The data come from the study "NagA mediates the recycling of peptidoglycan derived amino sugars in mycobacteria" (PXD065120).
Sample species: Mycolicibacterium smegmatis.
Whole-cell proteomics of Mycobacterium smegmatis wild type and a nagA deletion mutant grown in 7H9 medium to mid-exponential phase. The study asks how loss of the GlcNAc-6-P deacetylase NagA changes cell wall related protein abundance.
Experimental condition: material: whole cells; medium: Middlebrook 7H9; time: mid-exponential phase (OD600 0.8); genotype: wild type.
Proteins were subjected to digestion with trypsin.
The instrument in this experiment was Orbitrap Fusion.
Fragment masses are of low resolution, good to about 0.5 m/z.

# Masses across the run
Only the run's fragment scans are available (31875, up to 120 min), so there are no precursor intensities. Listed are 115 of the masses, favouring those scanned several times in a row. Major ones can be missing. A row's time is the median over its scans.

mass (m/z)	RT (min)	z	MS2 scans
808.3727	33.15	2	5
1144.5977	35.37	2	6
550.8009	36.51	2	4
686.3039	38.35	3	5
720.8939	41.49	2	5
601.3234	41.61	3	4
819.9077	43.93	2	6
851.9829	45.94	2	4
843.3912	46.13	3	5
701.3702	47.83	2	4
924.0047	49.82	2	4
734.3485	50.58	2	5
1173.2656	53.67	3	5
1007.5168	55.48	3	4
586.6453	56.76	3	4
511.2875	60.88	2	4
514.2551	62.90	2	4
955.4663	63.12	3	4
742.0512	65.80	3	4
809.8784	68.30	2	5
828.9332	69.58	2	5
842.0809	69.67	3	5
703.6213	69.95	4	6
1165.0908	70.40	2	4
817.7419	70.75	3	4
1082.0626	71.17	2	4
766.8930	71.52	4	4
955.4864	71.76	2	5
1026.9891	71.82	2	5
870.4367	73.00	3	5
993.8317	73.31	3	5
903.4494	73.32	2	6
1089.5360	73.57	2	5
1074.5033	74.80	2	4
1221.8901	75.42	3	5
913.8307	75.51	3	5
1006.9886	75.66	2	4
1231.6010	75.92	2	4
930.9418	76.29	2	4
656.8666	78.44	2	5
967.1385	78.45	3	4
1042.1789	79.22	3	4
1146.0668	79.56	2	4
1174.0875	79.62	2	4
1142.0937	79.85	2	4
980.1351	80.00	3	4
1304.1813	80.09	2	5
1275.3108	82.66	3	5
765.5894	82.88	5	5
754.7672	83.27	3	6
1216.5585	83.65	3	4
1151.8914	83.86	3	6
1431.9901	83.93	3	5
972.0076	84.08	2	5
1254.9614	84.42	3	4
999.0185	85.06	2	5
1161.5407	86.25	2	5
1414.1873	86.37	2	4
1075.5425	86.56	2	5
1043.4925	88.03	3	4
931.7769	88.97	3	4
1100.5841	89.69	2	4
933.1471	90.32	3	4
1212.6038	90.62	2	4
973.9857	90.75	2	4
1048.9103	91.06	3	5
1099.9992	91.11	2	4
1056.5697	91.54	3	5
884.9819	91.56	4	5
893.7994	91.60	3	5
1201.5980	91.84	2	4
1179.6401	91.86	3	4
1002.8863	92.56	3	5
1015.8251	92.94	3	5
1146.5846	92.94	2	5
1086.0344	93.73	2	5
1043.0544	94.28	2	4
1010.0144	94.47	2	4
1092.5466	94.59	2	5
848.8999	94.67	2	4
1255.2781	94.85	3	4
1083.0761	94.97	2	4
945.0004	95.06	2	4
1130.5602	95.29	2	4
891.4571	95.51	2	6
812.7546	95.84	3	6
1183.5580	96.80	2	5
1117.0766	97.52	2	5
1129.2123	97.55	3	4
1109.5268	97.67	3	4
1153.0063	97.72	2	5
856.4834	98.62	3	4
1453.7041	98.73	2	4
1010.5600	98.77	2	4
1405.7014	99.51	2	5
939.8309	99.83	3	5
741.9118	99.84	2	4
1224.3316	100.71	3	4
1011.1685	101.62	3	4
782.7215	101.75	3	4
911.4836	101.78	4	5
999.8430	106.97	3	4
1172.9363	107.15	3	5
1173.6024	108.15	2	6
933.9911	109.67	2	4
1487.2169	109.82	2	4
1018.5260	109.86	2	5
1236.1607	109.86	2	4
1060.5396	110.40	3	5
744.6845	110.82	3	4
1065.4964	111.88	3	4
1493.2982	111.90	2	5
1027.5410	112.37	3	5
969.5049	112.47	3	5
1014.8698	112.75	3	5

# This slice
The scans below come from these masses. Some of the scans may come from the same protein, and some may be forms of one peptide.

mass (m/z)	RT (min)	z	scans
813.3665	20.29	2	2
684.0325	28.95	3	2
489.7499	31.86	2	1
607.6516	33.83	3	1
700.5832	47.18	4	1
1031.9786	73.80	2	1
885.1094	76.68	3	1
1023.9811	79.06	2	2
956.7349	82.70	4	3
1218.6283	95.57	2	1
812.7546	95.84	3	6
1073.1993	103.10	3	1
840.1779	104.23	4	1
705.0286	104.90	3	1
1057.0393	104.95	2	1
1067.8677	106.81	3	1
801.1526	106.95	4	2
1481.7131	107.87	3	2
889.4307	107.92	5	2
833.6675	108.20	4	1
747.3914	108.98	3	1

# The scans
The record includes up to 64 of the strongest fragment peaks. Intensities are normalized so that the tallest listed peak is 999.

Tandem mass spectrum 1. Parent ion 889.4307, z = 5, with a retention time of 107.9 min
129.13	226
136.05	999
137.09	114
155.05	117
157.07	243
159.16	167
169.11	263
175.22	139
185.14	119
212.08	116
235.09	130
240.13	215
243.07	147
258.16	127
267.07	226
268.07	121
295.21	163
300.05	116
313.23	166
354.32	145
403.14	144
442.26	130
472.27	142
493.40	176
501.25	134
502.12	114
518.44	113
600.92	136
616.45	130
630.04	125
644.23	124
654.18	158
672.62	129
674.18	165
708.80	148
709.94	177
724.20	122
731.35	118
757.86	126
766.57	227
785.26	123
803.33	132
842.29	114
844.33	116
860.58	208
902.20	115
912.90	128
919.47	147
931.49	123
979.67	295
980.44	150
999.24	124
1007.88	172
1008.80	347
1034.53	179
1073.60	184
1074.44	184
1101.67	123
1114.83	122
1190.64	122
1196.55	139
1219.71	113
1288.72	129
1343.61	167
First choice: ALQWALIEHILGANPAAYMYAMGPGMSEIFYNNGTDEQKK (90%)
Source protein: Broad-specificity linear acyl-CoA dehydrogenase FadE5 (fadE5, Q3L887)
Peak assignments: 129.13 y1-H2O | 136.05 Y immonium | 157.07 a2 or b3^2+ | 159.16 W immonium | 185.14 b2 | 258.16 y2-NH3 | 295.21 b3-H2O | 313.23 b3 | 403.14 y3 | 731.35 y6-NH3 | 919.47 y8 | 979.67 y17^2+ | 1073.60 y19^2+ | 1190.64 y21^2+ | 1196.55 y10 | 1288.72 b11 | 1343.61 y11

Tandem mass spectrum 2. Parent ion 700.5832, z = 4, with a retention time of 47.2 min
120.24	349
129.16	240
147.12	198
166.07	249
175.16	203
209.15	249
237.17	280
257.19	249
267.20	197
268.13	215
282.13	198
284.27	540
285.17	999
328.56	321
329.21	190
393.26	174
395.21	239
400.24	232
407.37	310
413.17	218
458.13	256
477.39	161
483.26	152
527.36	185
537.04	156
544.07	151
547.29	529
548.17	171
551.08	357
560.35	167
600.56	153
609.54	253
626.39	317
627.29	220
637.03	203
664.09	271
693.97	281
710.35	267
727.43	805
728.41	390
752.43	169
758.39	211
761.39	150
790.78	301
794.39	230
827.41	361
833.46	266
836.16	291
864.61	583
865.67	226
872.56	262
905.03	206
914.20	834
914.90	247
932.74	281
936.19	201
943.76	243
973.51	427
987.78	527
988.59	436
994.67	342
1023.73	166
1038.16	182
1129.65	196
First choice: FHFDHETGEIGERN(+0.98)GVFVTNVEHK (85%)
Source protein: Broad-specificity linear acyl-CoA dehydrogenase FadE5 (fadE5, Q3L887)
Peak assignments: 120.24 F immonium | 129.16 y1-H2O | 147.12 y1 | 257.19 a2 | 267.20 b2-H2O or y2-NH3 | 284.27 y2 | 285.17 b2 | 395.21 y3-H2O | 407.37 b6^2+ | 413.17 y3 | 537.04 y9^2+ | 547.29 b4 | 548.17 b4 13C | 551.08 b9^2+ | 626.39 y5 | 710.35 y6-NH3 | 727.43 y6 | 728.41 y6 13C | 836.16 b14^2+ | 864.61 b15^2+ | 905.03 b16-H2O^2+ | 914.20 b16^2+ | 914.90 y16^2+ | 943.76 y17^2+ | 973.51 y8 | 987.78 b17^2+ | 1129.65 y10

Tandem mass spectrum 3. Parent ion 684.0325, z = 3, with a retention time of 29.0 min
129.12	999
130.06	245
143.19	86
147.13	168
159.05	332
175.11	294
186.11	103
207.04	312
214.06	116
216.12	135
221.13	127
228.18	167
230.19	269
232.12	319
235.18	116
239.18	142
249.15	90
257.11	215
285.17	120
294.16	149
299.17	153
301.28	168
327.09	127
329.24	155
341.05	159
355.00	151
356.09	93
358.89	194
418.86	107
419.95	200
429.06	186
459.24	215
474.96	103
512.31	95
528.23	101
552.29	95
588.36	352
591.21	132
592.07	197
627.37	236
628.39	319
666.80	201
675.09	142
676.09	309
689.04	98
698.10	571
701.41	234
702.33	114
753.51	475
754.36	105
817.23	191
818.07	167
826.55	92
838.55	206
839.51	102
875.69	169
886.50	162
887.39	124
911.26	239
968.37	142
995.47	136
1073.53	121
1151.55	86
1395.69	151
First choice: TKAVQQPDGTWHIEGVKR (99%)
Source protein: Broad-specificity linear acyl-CoA dehydrogenase FadE5 (fadE5, Q3L887)
Peak assignments: 159.05 W immonium | 175.11 y1 | 230.19 b2 | 285.17 y2-H2O | 301.28 b3 | 419.95 y7^2+ | 459.24 y4 | 528.23 b5 | 588.36 y5 | 592.07 y10^2+ | 628.39 a6 | 689.04 y12-H2O^2+ | 698.10 y12^2+ | 701.41 y6 | 702.33 y6 13C | 753.51 b7 | 754.36 b7 13C | 838.55 y7 | 839.51 y7 13C | 875.69 y15^2+ | 911.26 y16^2+

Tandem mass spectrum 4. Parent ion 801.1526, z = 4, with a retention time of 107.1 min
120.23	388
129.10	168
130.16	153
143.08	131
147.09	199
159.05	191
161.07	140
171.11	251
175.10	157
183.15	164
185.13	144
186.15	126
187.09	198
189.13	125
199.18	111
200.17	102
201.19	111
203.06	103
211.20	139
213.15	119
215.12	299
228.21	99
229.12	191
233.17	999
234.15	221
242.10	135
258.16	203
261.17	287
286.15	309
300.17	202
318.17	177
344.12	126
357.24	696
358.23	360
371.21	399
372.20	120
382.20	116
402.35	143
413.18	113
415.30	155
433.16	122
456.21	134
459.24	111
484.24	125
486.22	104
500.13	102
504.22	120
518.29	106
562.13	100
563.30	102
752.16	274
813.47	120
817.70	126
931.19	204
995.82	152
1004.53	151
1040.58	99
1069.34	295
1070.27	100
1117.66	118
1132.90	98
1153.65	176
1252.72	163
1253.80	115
First choice: FITSADSDDLFENIMHLVLARPEGAGPGTK (99%)
Source protein: Broad-specificity linear acyl-CoA dehydrogenase FadE5 (fadE5, Q3L887)
Peak assignments: 120.23 F immonium | 129.10 y1-H2O | 147.09 y1 | 233.17 a2 | 261.17 b2 | 344.12 b3-H2O | 402.35 y4 | 459.24 y5 | 752.16 y15^2+ | 813.47 y9 | 817.70 y16^2+ | 931.19 y18^2+ | 995.82 y19^2+ | 1040.58 y11 | 1069.34 y20^2+ | 1153.65 y12 | 1252.72 y13 | 1253.80 y13 13C

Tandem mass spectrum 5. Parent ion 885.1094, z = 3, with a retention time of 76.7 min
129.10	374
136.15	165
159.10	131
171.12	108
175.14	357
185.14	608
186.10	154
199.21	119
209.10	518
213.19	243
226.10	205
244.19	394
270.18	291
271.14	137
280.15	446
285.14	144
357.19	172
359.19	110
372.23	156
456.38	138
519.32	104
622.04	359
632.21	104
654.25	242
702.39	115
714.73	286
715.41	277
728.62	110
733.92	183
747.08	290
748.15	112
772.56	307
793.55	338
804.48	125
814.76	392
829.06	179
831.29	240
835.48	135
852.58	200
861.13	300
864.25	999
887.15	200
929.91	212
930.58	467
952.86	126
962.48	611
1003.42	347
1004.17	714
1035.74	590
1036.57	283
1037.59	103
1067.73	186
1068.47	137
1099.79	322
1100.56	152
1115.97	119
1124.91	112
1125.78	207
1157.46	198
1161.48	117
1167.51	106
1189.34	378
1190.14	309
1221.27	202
First choice: VLGADKFSDLDADTAREM(+15.99)LTEIAR (99%)
Source protein: Broad-specificity linear acyl-CoA dehydrogenase FadE5 (fadE5, Q3L887)
Peak assignments: 175.14 y1 | 185.14 a2 | 213.19 b2 | 270.18 b3 | 359.19 y3 | 456.38 b5 | 702.39 y6 | 747.08 y13^2+ | 804.48 y14^2+ | 814.76 y22^3+ | 861.13 y15^2+ | 1035.74 y18^2+ | 1099.79 y19^2+ | 1157.46 y20^2+ | 1161.48 b11 | 1221.27 y22^2+

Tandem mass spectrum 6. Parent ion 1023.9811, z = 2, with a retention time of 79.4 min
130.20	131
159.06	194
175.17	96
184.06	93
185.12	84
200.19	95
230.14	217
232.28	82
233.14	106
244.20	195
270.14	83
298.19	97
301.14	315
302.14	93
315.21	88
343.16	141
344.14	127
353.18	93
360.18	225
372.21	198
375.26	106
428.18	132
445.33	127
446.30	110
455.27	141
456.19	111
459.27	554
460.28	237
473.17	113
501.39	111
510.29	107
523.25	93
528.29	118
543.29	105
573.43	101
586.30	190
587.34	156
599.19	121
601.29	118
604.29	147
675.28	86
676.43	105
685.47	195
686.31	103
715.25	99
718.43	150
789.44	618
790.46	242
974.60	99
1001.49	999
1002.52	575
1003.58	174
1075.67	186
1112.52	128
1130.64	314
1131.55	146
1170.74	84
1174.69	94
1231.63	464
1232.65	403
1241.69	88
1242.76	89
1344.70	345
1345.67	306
First choice: GWGATMVLTEPDAGSDVGAGR (99%)
Source protein: Broad-specificity linear acyl-CoA dehydrogenase FadE5 (fadE5, Q3L887)
Peak assignments: 159.06 W immonium | 175.17 y1 | 232.28 y2 | 244.20 b2 | 301.14 b3 | 360.18 y4 | 372.21 b4 | 445.33 a5 | 455.27 b5-H2O | 459.27 y5 | 460.28 y5 13C | 473.17 b5 | 501.39 y11^2+ | 586.30 b6-H2O | 604.29 b6 | 675.28 a7 | 718.43 y8 | 789.44 y9 | 790.46 y9 13C | 1001.49 y11 | 1002.52 y11 13C | 1112.52 y12-H2O | 1130.64 y12 | 1131.55 y12 13C | 1231.63 y13 | 1232.65 y13 13C | 1344.70 y14 | 1345.67 y14 13C

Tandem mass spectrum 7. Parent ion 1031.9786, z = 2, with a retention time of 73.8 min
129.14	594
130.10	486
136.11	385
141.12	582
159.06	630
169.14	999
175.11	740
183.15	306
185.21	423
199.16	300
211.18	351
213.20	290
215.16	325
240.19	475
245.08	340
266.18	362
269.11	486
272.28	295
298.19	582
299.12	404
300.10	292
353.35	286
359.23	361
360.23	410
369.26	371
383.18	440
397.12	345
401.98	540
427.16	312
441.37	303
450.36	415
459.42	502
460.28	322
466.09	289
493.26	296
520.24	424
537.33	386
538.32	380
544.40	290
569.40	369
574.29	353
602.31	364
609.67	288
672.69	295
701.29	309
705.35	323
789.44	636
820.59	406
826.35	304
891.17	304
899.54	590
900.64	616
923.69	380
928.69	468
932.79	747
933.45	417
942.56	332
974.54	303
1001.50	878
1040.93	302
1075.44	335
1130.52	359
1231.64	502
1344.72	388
Against scan 6, this peptide measures about 15.99 Da heavier. The peaks in common include scan 6's y1, y4, y5, y9, y11, y12, y13 and y14.
First choice: GWGATM(+15.99)VLTEPDAGSDVGAGR (90%)
Source protein: Broad-specificity linear acyl-CoA dehydrogenase FadE5 (fadE5, Q3L887)
Peak assignments: 159.06 W immonium | 175.11 y1 | 360.23 y4 | 459.42 y5 | 574.29 y6 | 602.31 b6-H2O | 672.69 y14^2+ | 701.29 b7-H2O | 789.44 y9 | 933.45 b9 | 1001.50 y11 | 1130.52 y12 | 1231.64 y13 | 1344.72 y14

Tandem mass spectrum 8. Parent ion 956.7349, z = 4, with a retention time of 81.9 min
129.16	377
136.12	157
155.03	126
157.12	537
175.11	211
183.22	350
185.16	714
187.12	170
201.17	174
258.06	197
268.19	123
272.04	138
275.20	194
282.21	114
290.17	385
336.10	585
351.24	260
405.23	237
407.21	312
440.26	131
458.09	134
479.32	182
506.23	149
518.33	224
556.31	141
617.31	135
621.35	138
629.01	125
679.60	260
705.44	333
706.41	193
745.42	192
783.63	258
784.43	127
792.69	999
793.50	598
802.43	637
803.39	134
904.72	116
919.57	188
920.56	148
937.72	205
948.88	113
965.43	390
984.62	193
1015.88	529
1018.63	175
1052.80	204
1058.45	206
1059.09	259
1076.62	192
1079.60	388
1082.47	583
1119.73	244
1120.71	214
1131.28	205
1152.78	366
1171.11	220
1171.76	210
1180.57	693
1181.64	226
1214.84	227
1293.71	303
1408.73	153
First choice: LAEGPIAESFVEGDRNPPVFDPETHTVTLPEGFKK (90%)
Source protein: Broad-specificity linear acyl-CoA dehydrogenase FadE5 (fadE5, Q3L887)
Peak assignments: 129.16 y1-H2O | 157.12 a2 | 185.16 b2 | 275.20 y2 | 405.23 y3-NH3 | 440.26 a5 | 479.32 y4 | 629.01 y11^2+ | 679.60 y12^2+ | 705.44 y6 | 706.41 y6 13C | 792.69 y14^2+ | 919.57 y8 | 1018.63 y9 | 1058.45 y28^3+ | 1119.73 y10 | 1120.71 y10 13C | 1171.11 y32^3+

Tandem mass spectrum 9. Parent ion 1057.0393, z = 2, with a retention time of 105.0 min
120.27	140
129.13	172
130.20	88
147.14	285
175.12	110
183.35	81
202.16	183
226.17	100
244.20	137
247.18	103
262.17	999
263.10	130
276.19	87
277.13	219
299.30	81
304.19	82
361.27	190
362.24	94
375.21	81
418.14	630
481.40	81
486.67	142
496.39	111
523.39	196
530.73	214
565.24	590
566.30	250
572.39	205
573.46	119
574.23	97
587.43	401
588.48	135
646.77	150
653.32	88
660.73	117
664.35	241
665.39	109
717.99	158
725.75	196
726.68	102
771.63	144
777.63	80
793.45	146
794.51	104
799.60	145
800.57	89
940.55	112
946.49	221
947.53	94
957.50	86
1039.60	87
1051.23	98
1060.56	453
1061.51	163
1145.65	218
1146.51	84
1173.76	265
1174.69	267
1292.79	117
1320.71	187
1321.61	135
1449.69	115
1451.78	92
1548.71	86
First choice: SNVRDQVFNLFEVFGVDK (99%)
Source protein: Broad-specificity linear acyl-CoA dehydrogenase FadE5 (fadE5, Q3L887)
Peak assignments: 129.13 y1-H2O | 147.14 y1 | 202.16 b2 | 244.20 y2-H2O | 262.17 y2 | 361.27 y3 | 418.14 y4 | 565.24 y5 | 566.30 y5 13C | 572.39 b5 | 587.43 b10^2+ | 664.35 y6 | 665.39 y6 13C | 771.63 y13^2+ | 793.45 y7 | 940.55 y8 | 946.49 b8 | 947.53 b8 13C | 1060.56 b9 | 1061.51 b9 13C | 1145.65 a10 | 1173.76 b10 | 1320.71 b11 | 1321.61 b11 13C | 1449.69 b12 | 1548.71 b13

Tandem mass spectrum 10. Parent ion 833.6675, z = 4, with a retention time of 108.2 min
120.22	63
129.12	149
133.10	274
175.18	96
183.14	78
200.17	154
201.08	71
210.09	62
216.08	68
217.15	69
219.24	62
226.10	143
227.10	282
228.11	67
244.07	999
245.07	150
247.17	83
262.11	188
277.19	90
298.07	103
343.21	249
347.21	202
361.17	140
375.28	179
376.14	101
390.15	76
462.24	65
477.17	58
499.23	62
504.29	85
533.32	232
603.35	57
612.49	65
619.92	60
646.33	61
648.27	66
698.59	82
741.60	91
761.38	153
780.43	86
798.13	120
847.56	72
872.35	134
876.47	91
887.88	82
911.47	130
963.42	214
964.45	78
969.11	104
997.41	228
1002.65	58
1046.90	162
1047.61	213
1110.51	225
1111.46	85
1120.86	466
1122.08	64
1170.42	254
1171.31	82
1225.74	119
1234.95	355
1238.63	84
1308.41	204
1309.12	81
First choice: DQVFNLFEVFGVDKVLGADKFSDLDADTAR (99%)
Source protein: Broad-specificity linear acyl-CoA dehydrogenase FadE5 (fadE5, Q3L887)
Peak assignments: 120.22 F immonium | 175.18 y1 | 216.08 a2 | 226.10 b2-H2O | 227.10 b2-NH3 | 244.07 b2 | 343.21 b3 | 347.21 y3 | 462.24 y4 | 533.32 y5 | 619.92 y11^2+ | 646.33 y18^3+ | 648.27 y6 | 698.59 y20^3+ or b12^2+ | 761.38 y7 | 780.43 y22^3+ | 798.13 y15^2+ | 847.56 y16^2+ | 876.47 y8 | 911.47 y17^2+ | 963.42 y9 | 964.45 y9 13C | 969.11 y18^2+ | 997.41 y27^3+ | 1110.51 y10 | 1111.46 y10 13C | 1120.86 y21^2+ | 1170.42 y22^2+ | 1225.74 y23-H2O^2+ | 1234.95 y23^2+ | 1238.63 y11 | 1308.41 y24^2+

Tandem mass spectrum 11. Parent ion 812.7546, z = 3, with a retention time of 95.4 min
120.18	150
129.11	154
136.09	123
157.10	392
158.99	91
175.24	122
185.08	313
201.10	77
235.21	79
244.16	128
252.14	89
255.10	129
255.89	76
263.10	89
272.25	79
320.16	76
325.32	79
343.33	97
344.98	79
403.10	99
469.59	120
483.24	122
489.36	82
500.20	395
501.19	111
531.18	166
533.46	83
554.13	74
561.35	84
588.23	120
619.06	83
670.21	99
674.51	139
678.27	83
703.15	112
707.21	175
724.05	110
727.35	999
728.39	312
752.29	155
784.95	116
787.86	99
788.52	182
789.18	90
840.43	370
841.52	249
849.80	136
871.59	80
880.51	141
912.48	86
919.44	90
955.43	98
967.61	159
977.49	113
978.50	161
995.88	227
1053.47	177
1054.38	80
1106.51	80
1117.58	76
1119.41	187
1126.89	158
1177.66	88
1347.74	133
First choice: ALFDGGWDKVGLAEHLGGIPMPR (99%)
Source protein: Broad-specificity linear acyl-CoA dehydrogenase FadE5 (fadE5, Q3L887)
Peak assignments: 120.18 F immonium | 157.10 a2 or y1-H2O | 158.99 W immonium | 185.08 b2 | 255.10 y2-NH3 | 272.25 y2 | 403.10 y3 | 483.24 y4-NH3 or y14^3+ | 489.36 y9^2+ | 500.20 y4 | 501.19 y4 13C | 561.35 b6 | 670.21 y6 | 674.51 y13^2+ | 724.05 y14^2+ | 727.35 y7 | 728.39 y7 13C | 787.86 y15^2+ | 840.43 y8 | 841.52 y8 13C | 912.48 b18^2+ | 977.49 y9 | 995.88 y19^2+ | 1053.47 y20^2+ | 1106.51 y10 | 1117.58 y21-H2O^2+ | 1126.89 y21^2+ | 1177.66 y11 | 1347.74 y13

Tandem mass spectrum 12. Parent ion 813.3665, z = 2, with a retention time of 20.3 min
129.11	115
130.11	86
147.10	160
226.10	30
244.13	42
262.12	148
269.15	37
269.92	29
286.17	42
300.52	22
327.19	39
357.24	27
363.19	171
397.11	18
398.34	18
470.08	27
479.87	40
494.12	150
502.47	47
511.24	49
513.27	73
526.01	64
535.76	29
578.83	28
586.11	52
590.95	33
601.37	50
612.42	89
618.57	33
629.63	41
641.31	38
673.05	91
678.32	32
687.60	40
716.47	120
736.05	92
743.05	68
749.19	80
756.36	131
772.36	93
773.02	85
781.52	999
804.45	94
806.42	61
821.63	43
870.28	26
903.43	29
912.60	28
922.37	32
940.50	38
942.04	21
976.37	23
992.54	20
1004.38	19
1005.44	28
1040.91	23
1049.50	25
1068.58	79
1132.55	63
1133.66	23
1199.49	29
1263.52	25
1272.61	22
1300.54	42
First choice: ERVQGADM(+15.99)TQMTDK (99%)
Source protein: Broad-specificity linear acyl-CoA dehydrogenase FadE5 (fadE5, Q3L887)
Peak assignments: 129.11 y1-H2O | 147.10 y1 | 244.13 y2-H2O | 262.12 y2 | 269.15 b2-NH3 | 286.17 b2 | 357.24 a3 | 363.19 y3 | 494.12 y4 | 513.27 b4 | 612.42 y11-H2O^2+ | 641.31 b6 | 756.36 b7 | 804.45 precursor-H2O^2+ | 870.28 y7 | 903.43 b8 | 1004.38 b9 | 1132.55 b10 | 1133.66 b10 13C | 1263.52 b11

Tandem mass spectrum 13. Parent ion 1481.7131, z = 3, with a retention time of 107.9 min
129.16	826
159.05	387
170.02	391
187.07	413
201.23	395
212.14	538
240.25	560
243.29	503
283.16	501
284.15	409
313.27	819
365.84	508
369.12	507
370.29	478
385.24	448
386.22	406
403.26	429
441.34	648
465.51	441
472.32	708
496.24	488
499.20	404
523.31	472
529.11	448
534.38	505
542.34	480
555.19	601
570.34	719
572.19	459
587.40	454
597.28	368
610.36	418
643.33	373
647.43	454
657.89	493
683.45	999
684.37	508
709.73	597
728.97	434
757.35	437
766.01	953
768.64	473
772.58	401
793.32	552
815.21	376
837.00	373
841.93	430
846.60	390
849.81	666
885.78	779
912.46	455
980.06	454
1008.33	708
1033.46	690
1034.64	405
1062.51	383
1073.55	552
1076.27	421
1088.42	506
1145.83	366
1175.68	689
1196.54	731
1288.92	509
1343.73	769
The same neutral mass as scan 1, at another charge and at about the same time. The peaks in common include scan 1's b3, b11, y3, y10 and y11.
First choice: ALQWALIEHILGANPAAYMYAMGPGMSEIFYNNGTDEQKK (99%)
Source protein: Broad-specificity linear acyl-CoA dehydrogenase FadE5 (fadE5, Q3L887)
Peak assignments: 129.16 y1-H2O | 159.05 W immonium | 313.27 b3 | 403.26 y3 | 499.20 b4 | 570.34 b5 | 647.43 y5 | 683.45 b6 | 684.37 b6 13C | 766.01 b14^2+ | 885.78 b17^2+ | 1033.46 y9 | 1034.64 y9 13C | 1062.51 b9 | 1175.68 b10 | 1196.54 y10 | 1288.92 b11 | 1343.73 y11

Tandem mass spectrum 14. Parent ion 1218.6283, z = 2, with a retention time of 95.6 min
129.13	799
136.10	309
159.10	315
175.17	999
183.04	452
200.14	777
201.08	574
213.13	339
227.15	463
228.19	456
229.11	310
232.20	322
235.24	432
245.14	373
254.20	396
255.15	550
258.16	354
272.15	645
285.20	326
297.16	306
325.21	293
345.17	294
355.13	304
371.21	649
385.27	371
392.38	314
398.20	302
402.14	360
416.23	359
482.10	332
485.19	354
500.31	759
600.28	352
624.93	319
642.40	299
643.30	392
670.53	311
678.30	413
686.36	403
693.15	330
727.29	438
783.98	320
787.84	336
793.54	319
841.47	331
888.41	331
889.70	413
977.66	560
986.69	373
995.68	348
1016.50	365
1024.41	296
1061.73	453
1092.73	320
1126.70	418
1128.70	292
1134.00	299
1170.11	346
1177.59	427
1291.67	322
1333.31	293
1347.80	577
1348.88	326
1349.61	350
Same neutral mass as scan 11, in a different charge state and at about the same time. The peaks in common include that scan's y4, y6, y7, y9, y11, y13, y19^2+ and y21^2+.
First choice: ALFDGGWDKVGLAEHLGGIPMPR (99%)
Source protein: Broad-specificity linear acyl-CoA dehydrogenase FadE5 (fadE5, Q3L887)
Peak assignments: 159.10 W immonium | 175.17 y1 | 254.20 y2-H2O | 272.15 y2 | 385.27 y3-H2O | 500.31 y4 | 670.53 y6 | 727.29 y7 | 977.66 y9 | 995.68 y19^2+ | 1126.70 y21^2+ | 1128.70 b11-H2O | 1177.59 y11 | 1347.80 y13 | 1348.88 y13 13C

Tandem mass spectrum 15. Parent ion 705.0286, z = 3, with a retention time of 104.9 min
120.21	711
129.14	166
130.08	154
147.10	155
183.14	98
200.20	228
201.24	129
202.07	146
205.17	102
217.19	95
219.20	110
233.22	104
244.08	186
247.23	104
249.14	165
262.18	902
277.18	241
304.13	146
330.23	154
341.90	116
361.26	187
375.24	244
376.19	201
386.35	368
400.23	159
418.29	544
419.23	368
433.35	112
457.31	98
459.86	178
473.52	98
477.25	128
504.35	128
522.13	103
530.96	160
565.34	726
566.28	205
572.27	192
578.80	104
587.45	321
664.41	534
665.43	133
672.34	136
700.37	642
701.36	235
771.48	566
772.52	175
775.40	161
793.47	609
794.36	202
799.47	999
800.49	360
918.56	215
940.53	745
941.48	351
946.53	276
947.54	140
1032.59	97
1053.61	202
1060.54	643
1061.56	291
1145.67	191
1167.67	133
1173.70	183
Same neutral mass as scan 9, in a different charge state and at about the same time. Recurring here: scan 9's y2, y3, y4, y5, y6, y7, y8 and y13^2+.
First choice: SNVRDQVFNLFEVFGVDK (99%)
Source protein: Broad-specificity linear acyl-CoA dehydrogenase FadE5 (fadE5, Q3L887)
Peak assignments: 120.21 F immonium | 129.14 y1-H2O | 147.10 y1 | 202.07 b2 | 262.18 y2 | 361.26 y3 | 400.23 y4-H2O or b7^2+ | 418.29 y4 | 457.31 b4 | 530.96 b9^2+ | 565.34 y5 | 566.28 y5 13C | 572.27 b5 | 587.45 b10^2+ | 664.41 y6 | 665.43 y6 13C | 700.37 b6 | 701.36 b6 13C | 771.48 y13^2+ | 793.47 y7 | 794.36 y7 13C | 799.47 b7 | 800.49 b7 13C | 918.56 a8 | 940.53 y8 | 941.48 y8 13C | 946.53 b8 | 947.54 b8 13C | 1053.61 y9 | 1060.54 b9 | 1061.56 b9 13C | 1167.67 y10 | 1173.70 b10

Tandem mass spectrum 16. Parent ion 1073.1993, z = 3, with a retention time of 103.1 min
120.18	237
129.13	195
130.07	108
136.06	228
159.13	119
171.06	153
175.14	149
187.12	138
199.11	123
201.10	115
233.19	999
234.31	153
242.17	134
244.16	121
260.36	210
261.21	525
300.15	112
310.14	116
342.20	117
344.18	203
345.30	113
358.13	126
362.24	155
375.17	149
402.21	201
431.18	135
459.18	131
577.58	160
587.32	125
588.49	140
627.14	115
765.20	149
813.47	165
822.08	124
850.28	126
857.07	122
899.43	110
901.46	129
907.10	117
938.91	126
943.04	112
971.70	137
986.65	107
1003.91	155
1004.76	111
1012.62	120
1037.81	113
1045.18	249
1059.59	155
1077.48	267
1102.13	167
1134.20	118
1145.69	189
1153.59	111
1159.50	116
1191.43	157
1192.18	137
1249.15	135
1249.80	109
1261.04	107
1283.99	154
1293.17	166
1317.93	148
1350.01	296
Against scan 4, the neutral mass is about 15.99 Da heavier. The peaks in common include that scan's b2, y4, y5, y9 and y12. Moved by the same mass, divided by the ion's charge: that scan's y18^2+ to 938.91, y19^2+ to 1003.91, y20^2+ to 1077.48.
First choice: FITSADSDDLFENIM(+15.99)HLVLARPEGAGPGTK (90%)
Source protein: Broad-specificity linear acyl-CoA dehydrogenase FadE5 (fadE5, Q3L887)
Peak assignments: 120.18 F immonium | 129.13 y1-H2O | 233.19 a2 | 261.21 b2 | 344.18 b3-H2O | 362.24 b3 | 402.21 y4 | 431.18 b4-H2O | 459.18 y5 | 577.58 y12^2+ | 587.32 y7 | 588.49 y17^3+ | 813.47 y9 | 938.91 y18^2+ | 986.65 y28^3+ | 1003.91 y19^2+ | 1077.48 y20^2+ | 1153.59 y12 | 1191.43 y22^2+ | 1350.01 y25^2+

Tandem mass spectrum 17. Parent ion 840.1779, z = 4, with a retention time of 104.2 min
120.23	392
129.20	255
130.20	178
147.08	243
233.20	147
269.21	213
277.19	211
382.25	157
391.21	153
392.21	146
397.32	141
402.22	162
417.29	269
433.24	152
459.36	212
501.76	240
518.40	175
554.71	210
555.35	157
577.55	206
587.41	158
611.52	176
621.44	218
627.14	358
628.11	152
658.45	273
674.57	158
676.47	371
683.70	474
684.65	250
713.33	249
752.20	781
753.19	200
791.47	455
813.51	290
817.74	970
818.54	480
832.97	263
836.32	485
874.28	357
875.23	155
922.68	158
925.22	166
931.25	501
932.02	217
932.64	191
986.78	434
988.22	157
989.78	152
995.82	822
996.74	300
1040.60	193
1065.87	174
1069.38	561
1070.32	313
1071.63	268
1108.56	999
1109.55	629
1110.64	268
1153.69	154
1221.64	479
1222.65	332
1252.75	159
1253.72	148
Against scan 4, the neutral mass is about 156.10 Da heavier. The peaks in common include that scan's y11, y12, y13, y15^2+, y16^2+, y18^2+, y19^2+ and y20^2+. Shifted by that mass: that scan's b2 to 417.29 (b3 here).
First choice: RFITSADSDDLFENIMHLVLARPEGAGPGTK (99%)
Source protein: Broad-specificity linear acyl-CoA dehydrogenase FadE5 (fadE5, Q3L887)
Peak assignments: 120.23 F immonium | 129.20 a1 or y1-H2O | 147.08 y1 | 402.22 y4 | 417.29 b3 | 459.36 y5 | 501.76 y15^3+ | 518.40 b4 | 587.41 y7 | 611.52 b11^2+ | 627.14 y13^2+ | 658.45 b6-H2O | 676.47 b6 | 683.70 y14^2+ | 713.33 y20^3+ | 752.20 y15^2+ | 791.47 b7 | 813.51 y9 | 817.74 y16^2+ | 874.28 y17^2+ | 931.25 y18^2+ | 988.22 b17-H2O^2+ | 995.82 y19^2+ | 1040.60 y11 | 1069.38 y20^2+ | 1108.56 b10 | 1109.55 b10 13C | 1153.69 y12 | 1221.64 b11 | 1222.65 b11 13C | 1252.75 y13 | 1253.72 y13 13C

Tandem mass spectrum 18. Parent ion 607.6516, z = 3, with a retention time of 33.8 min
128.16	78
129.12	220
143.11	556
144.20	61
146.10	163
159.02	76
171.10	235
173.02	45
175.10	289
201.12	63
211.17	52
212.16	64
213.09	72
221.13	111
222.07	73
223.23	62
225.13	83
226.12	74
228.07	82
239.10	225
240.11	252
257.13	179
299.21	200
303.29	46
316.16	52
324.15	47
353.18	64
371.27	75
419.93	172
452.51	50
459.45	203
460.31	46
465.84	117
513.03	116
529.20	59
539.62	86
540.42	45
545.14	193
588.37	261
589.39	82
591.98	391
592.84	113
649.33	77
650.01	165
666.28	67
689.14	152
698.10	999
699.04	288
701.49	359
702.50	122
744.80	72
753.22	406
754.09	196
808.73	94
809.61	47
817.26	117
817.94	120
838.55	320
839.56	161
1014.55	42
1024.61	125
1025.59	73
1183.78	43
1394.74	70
Against scan 3, this peptide measures about 229.14 Da lighter. The peaks in common include scan 3's y1, y4, y5, y6, y7, y7^2+, y10^2+ and y12^2+. Shifted by that mass: scan 3's b5 to 299.21 (b3 here).
First choice: AVQQPDGTWHIEGVKR (99%)
Source protein: Broad-specificity linear acyl-CoA dehydrogenase FadE5 (fadE5, Q3L887)
Peak assignments: 143.11 a2 | 159.02 W immonium | 171.10 b2 | 175.10 y1 | 299.21 b3 | 303.29 y2 | 419.93 y7^2+ | 459.45 y4 | 460.31 y4 13C | 465.84 y12^3+ | 513.03 y8^2+ | 588.37 y5 | 589.39 y5 13C | 591.98 y10^2+ | 649.33 y11^2+ | 698.10 y12^2+ | 701.49 y6 | 702.50 y6 13C | 838.55 y7 | 839.56 y7 13C | 1024.61 y8 | 1025.59 y8 13C | 1394.74 y12

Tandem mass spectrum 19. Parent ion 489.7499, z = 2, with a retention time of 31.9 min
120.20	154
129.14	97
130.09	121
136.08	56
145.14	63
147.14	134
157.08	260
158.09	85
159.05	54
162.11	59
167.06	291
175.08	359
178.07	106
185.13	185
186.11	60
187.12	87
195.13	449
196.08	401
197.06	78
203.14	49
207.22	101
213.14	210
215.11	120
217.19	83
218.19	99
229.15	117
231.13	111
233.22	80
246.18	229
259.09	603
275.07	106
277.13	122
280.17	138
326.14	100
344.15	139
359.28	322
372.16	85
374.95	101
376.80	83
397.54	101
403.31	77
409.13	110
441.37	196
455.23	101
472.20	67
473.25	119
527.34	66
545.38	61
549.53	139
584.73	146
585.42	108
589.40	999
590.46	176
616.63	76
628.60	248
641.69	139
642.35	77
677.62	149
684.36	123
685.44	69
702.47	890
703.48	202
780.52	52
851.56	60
Against scan 5, the neutral mass is about 1674.82 Da lighter. Recurring here: that scan's y1, y3 and y6.
First choice: EM(+15.99)LTEIAR (99%)
Source protein: Broad-specificity linear acyl-CoA dehydrogenase FadE5 (fadE5, Q3L887)
Peak assignments: 157.08 y1-H2O | 175.08 y1 | 229.15 y2-NH3 | 246.18 y2 | 259.09 b2-H2O | 277.13 b2 | 359.28 y3 | 372.16 b3-H2O | 473.25 b4-H2O | 589.40 y5 | 590.46 y5 13C | 702.47 y6 | 703.48 y6 13C

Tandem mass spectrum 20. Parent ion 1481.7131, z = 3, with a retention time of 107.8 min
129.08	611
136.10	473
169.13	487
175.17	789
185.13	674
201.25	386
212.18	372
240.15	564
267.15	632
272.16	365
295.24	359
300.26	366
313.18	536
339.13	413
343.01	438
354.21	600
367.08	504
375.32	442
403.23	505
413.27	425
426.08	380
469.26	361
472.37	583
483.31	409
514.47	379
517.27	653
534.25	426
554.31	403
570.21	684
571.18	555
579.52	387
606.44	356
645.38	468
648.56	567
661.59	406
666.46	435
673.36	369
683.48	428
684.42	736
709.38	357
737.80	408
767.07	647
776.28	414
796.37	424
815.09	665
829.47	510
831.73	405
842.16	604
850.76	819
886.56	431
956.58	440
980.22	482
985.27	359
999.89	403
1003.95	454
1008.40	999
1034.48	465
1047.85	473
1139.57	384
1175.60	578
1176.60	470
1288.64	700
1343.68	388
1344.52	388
Same precursor as scan 13 and at about the same time. Recurring here: that scan's b3, b5, b10, b11, y3 and y11.
First choice: ALQWALIEHILGANPAAYMYAMGPGMSEIFYNNGTDEQKK (90%)
Source protein: Broad-specificity linear acyl-CoA dehydrogenase FadE5 (fadE5, Q3L887)
Peak assignments: 129.08 y1-H2O | 136.10 Y immonium | 185.13 b2 | 313.18 b3 | 403.23 y3 | 570.21 b5 | 673.36 b12^2+ | 796.37 b7 | 1175.60 b10 | 1176.60 b10 13C | 1288.64 b11 | 1343.68 y11 | 1344.52 y11 13C

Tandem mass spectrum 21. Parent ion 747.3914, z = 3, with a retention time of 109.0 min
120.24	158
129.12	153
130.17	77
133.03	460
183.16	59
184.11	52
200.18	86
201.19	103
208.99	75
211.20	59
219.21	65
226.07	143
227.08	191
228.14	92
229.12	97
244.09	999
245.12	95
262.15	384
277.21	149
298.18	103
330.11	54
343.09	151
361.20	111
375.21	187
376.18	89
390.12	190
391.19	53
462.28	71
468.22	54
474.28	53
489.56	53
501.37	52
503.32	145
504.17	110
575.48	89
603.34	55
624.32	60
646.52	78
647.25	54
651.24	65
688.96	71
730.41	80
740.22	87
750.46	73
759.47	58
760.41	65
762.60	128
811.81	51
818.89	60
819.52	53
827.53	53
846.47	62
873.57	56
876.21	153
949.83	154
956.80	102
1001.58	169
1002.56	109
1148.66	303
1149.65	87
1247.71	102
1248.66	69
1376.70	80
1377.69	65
Against scan 10, this peptide measures about 1091.49 Da lighter. The peaks in common include scan 10's b2 and b3. Shifted by that mass, divided by the ion's charge: that scan's y22^2+ to 624.32 (y12^2+ here), y23^2+ to 688.96 (y13^2+ here), y24^2+ to 762.60 (y14^2+ here).
First choice: DQVFNLFEVFGVDKVLGADK (99%)
Source protein: Broad-specificity linear acyl-CoA dehydrogenase FadE5 (fadE5, Q3L887)
Peak assignments: 120.24 F immonium | 129.12 y1-H2O | 226.07 b2-H2O | 227.08 b2-NH3 | 244.09 b2 | 262.15 y2 | 343.09 b3 | 390.12 y4 | 391.19 y4 13C | 462.28 a4 | 501.37 y10^2+ | 503.32 y5 | 624.32 y12^2+ | 688.96 y13^2+ | 730.41 y7 | 762.60 y14^2+ | 818.89 y15^2+ | 827.53 y8-H2O | 846.47 b7-H2O | 876.21 y16^2+ | 949.83 y17^2+ | 1001.58 y10 | 1002.56 y10 13C | 1148.66 y11 | 1149.65 y11 13C | 1247.71 y12 | 1248.66 y12 13C | 1376.70 y13

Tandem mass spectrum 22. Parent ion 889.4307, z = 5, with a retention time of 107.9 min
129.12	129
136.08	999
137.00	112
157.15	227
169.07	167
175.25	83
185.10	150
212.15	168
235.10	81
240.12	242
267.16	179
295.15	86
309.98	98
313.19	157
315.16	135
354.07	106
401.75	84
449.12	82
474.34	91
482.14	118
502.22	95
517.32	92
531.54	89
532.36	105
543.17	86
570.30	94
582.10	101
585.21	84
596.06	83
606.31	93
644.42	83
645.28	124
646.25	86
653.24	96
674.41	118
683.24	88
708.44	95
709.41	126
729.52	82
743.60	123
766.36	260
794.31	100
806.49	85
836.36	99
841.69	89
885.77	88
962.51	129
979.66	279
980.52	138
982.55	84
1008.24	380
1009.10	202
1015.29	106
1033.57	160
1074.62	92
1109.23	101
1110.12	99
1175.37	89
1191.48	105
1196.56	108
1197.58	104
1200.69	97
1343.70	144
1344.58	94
Same precursor as scan 1 and at about the same time. Shared peaks include that scan's b2, b3, y10, y11 and y17^2+.
First choice: ALQWALIEHILGANPAAYMYAMGPGMSEIFYNNGTDEQKK (90%)
Source protein: Broad-specificity linear acyl-CoA dehydrogenase FadE5 (fadE5, Q3L887)
Peak assignments: 129.12 y1-H2O | 136.08 Y immonium | 157.15 a2 | 185.10 b2 | 295.15 b3-H2O | 313.19 b3 | 517.32 y9^2+ | 532.36 y4 | 570.30 b5 | 794.31 y21^3+ | 979.66 y17^2+ | 1008.24 y18^2+ | 1033.57 y9 | 1109.23 y20^2+ | 1196.56 y10 | 1343.70 y11 | 1344.58 y11 13C

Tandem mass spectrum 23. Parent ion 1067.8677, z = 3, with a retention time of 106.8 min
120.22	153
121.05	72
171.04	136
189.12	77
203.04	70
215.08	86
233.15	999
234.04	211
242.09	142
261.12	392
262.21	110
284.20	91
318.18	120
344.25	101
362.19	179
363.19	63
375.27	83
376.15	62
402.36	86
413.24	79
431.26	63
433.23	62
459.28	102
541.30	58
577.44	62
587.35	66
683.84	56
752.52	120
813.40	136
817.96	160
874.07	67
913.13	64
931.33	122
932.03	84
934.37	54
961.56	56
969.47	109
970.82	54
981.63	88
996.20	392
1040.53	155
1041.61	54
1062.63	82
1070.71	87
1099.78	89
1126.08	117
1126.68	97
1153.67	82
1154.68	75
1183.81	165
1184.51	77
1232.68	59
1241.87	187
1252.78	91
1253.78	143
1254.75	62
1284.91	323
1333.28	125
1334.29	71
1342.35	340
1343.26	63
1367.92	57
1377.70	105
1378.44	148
The same neutral mass as scan 4, at another charge and at about the same time. The peaks in common include scan 4's b2, y4, y5, y9, y11, y12, y13 and y18^2+.
First choice: FITSADSDDLFENIMHLVLARPEGAGPGTK (90%)
Source protein: Broad-specificity linear acyl-CoA dehydrogenase FadE5 (fadE5, Q3L887)
Peak assignments: 233.15 a2 | 261.12 b2 | 318.18 b6^2+ | 344.25 b3-H2O | 362.19 b3 | 363.19 b3 13C | 402.36 y4 | 431.26 b4-H2O | 459.28 y5 | 587.35 y7 | 813.40 y9 | 874.07 y17^2+ | 931.33 y18^2+ | 934.37 b9-H2O | 969.47 y10 | 1040.53 y11 | 1041.61 y11 13C | 1126.08 y21^2+ | 1153.67 y12 | 1154.68 y12 13C | 1184.51 a11 | 1252.78 y13

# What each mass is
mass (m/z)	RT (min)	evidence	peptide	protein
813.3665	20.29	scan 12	ERVQGADM(+15.99)TQMTDK	fadE5
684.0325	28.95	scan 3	TKAVQQPDGTWHIEGVKR	fadE5
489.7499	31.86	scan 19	EM(+15.99)LTEIAR	fadE5
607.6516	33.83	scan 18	AVQQPDGTWHIEGVKR	fadE5
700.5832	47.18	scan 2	FHFDHETGEIGERN(+0.98)GVFVTNVEHK	fadE5
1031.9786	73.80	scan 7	GWGATM(+15.99)VLTEPDAGSDVGAGR	fadE5
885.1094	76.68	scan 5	VLGADKFSDLDADTAREM(+15.99)LTEIAR	fadE5
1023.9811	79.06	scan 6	GWGATMVLTEPDAGSDVGAGR	fadE5
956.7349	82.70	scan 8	LAEGPIAESFVEGDRNPPVFDPETHTVTLPEGFKK	fadE5
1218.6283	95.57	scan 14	ALFDGGWDKVGLAEHLGGIPMPR	fadE5
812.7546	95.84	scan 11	ALFDGGWDKVGLAEHLGGIPMPR	fadE5
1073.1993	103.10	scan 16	FITSADSDDLFENIM(+15.99)HLVLARPEGAGPGTK	fadE5
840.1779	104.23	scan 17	RFITSADSDDLFENIMHLVLARPEGAGPGTK	fadE5
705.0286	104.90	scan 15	SNVRDQVFNLFEVFGVDK	fadE5
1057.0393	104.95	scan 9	SNVRDQVFNLFEVFGVDK	fadE5
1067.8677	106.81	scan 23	FITSADSDDLFENIMHLVLARPEGAGPGTK	fadE5
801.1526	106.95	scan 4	FITSADSDDLFENIMHLVLARPEGAGPGTK	fadE5
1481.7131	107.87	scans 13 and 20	ALQWALIEHILGANPAAYMYAMGPGMSEIFYNNGTDEQKK	fadE5
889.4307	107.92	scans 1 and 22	ALQWALIEHILGANPAAYMYAMGPGMSEIFYNNGTDEQKK	fadE5
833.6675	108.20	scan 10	DQVFNLFEVFGVDKVLGADKFSDLDADTAR	fadE5
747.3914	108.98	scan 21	DQVFNLFEVFGVDKVLGADK	fadE5

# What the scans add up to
- Scans 1, 2, 3, 4, 5, 6, 7, 8, 9, 10, 11, 12, 13, 14, 15, 16, 17, 18, 19, 20, 21, 22 and 23: 15 peptides of Broad-specificity linear acyl-CoA dehydrogenase FadE5 (fadE5, Q3L887). These scans cover residues 6-82, 86-148, 157-225, 235-258 and 325-338 of its 611 residues.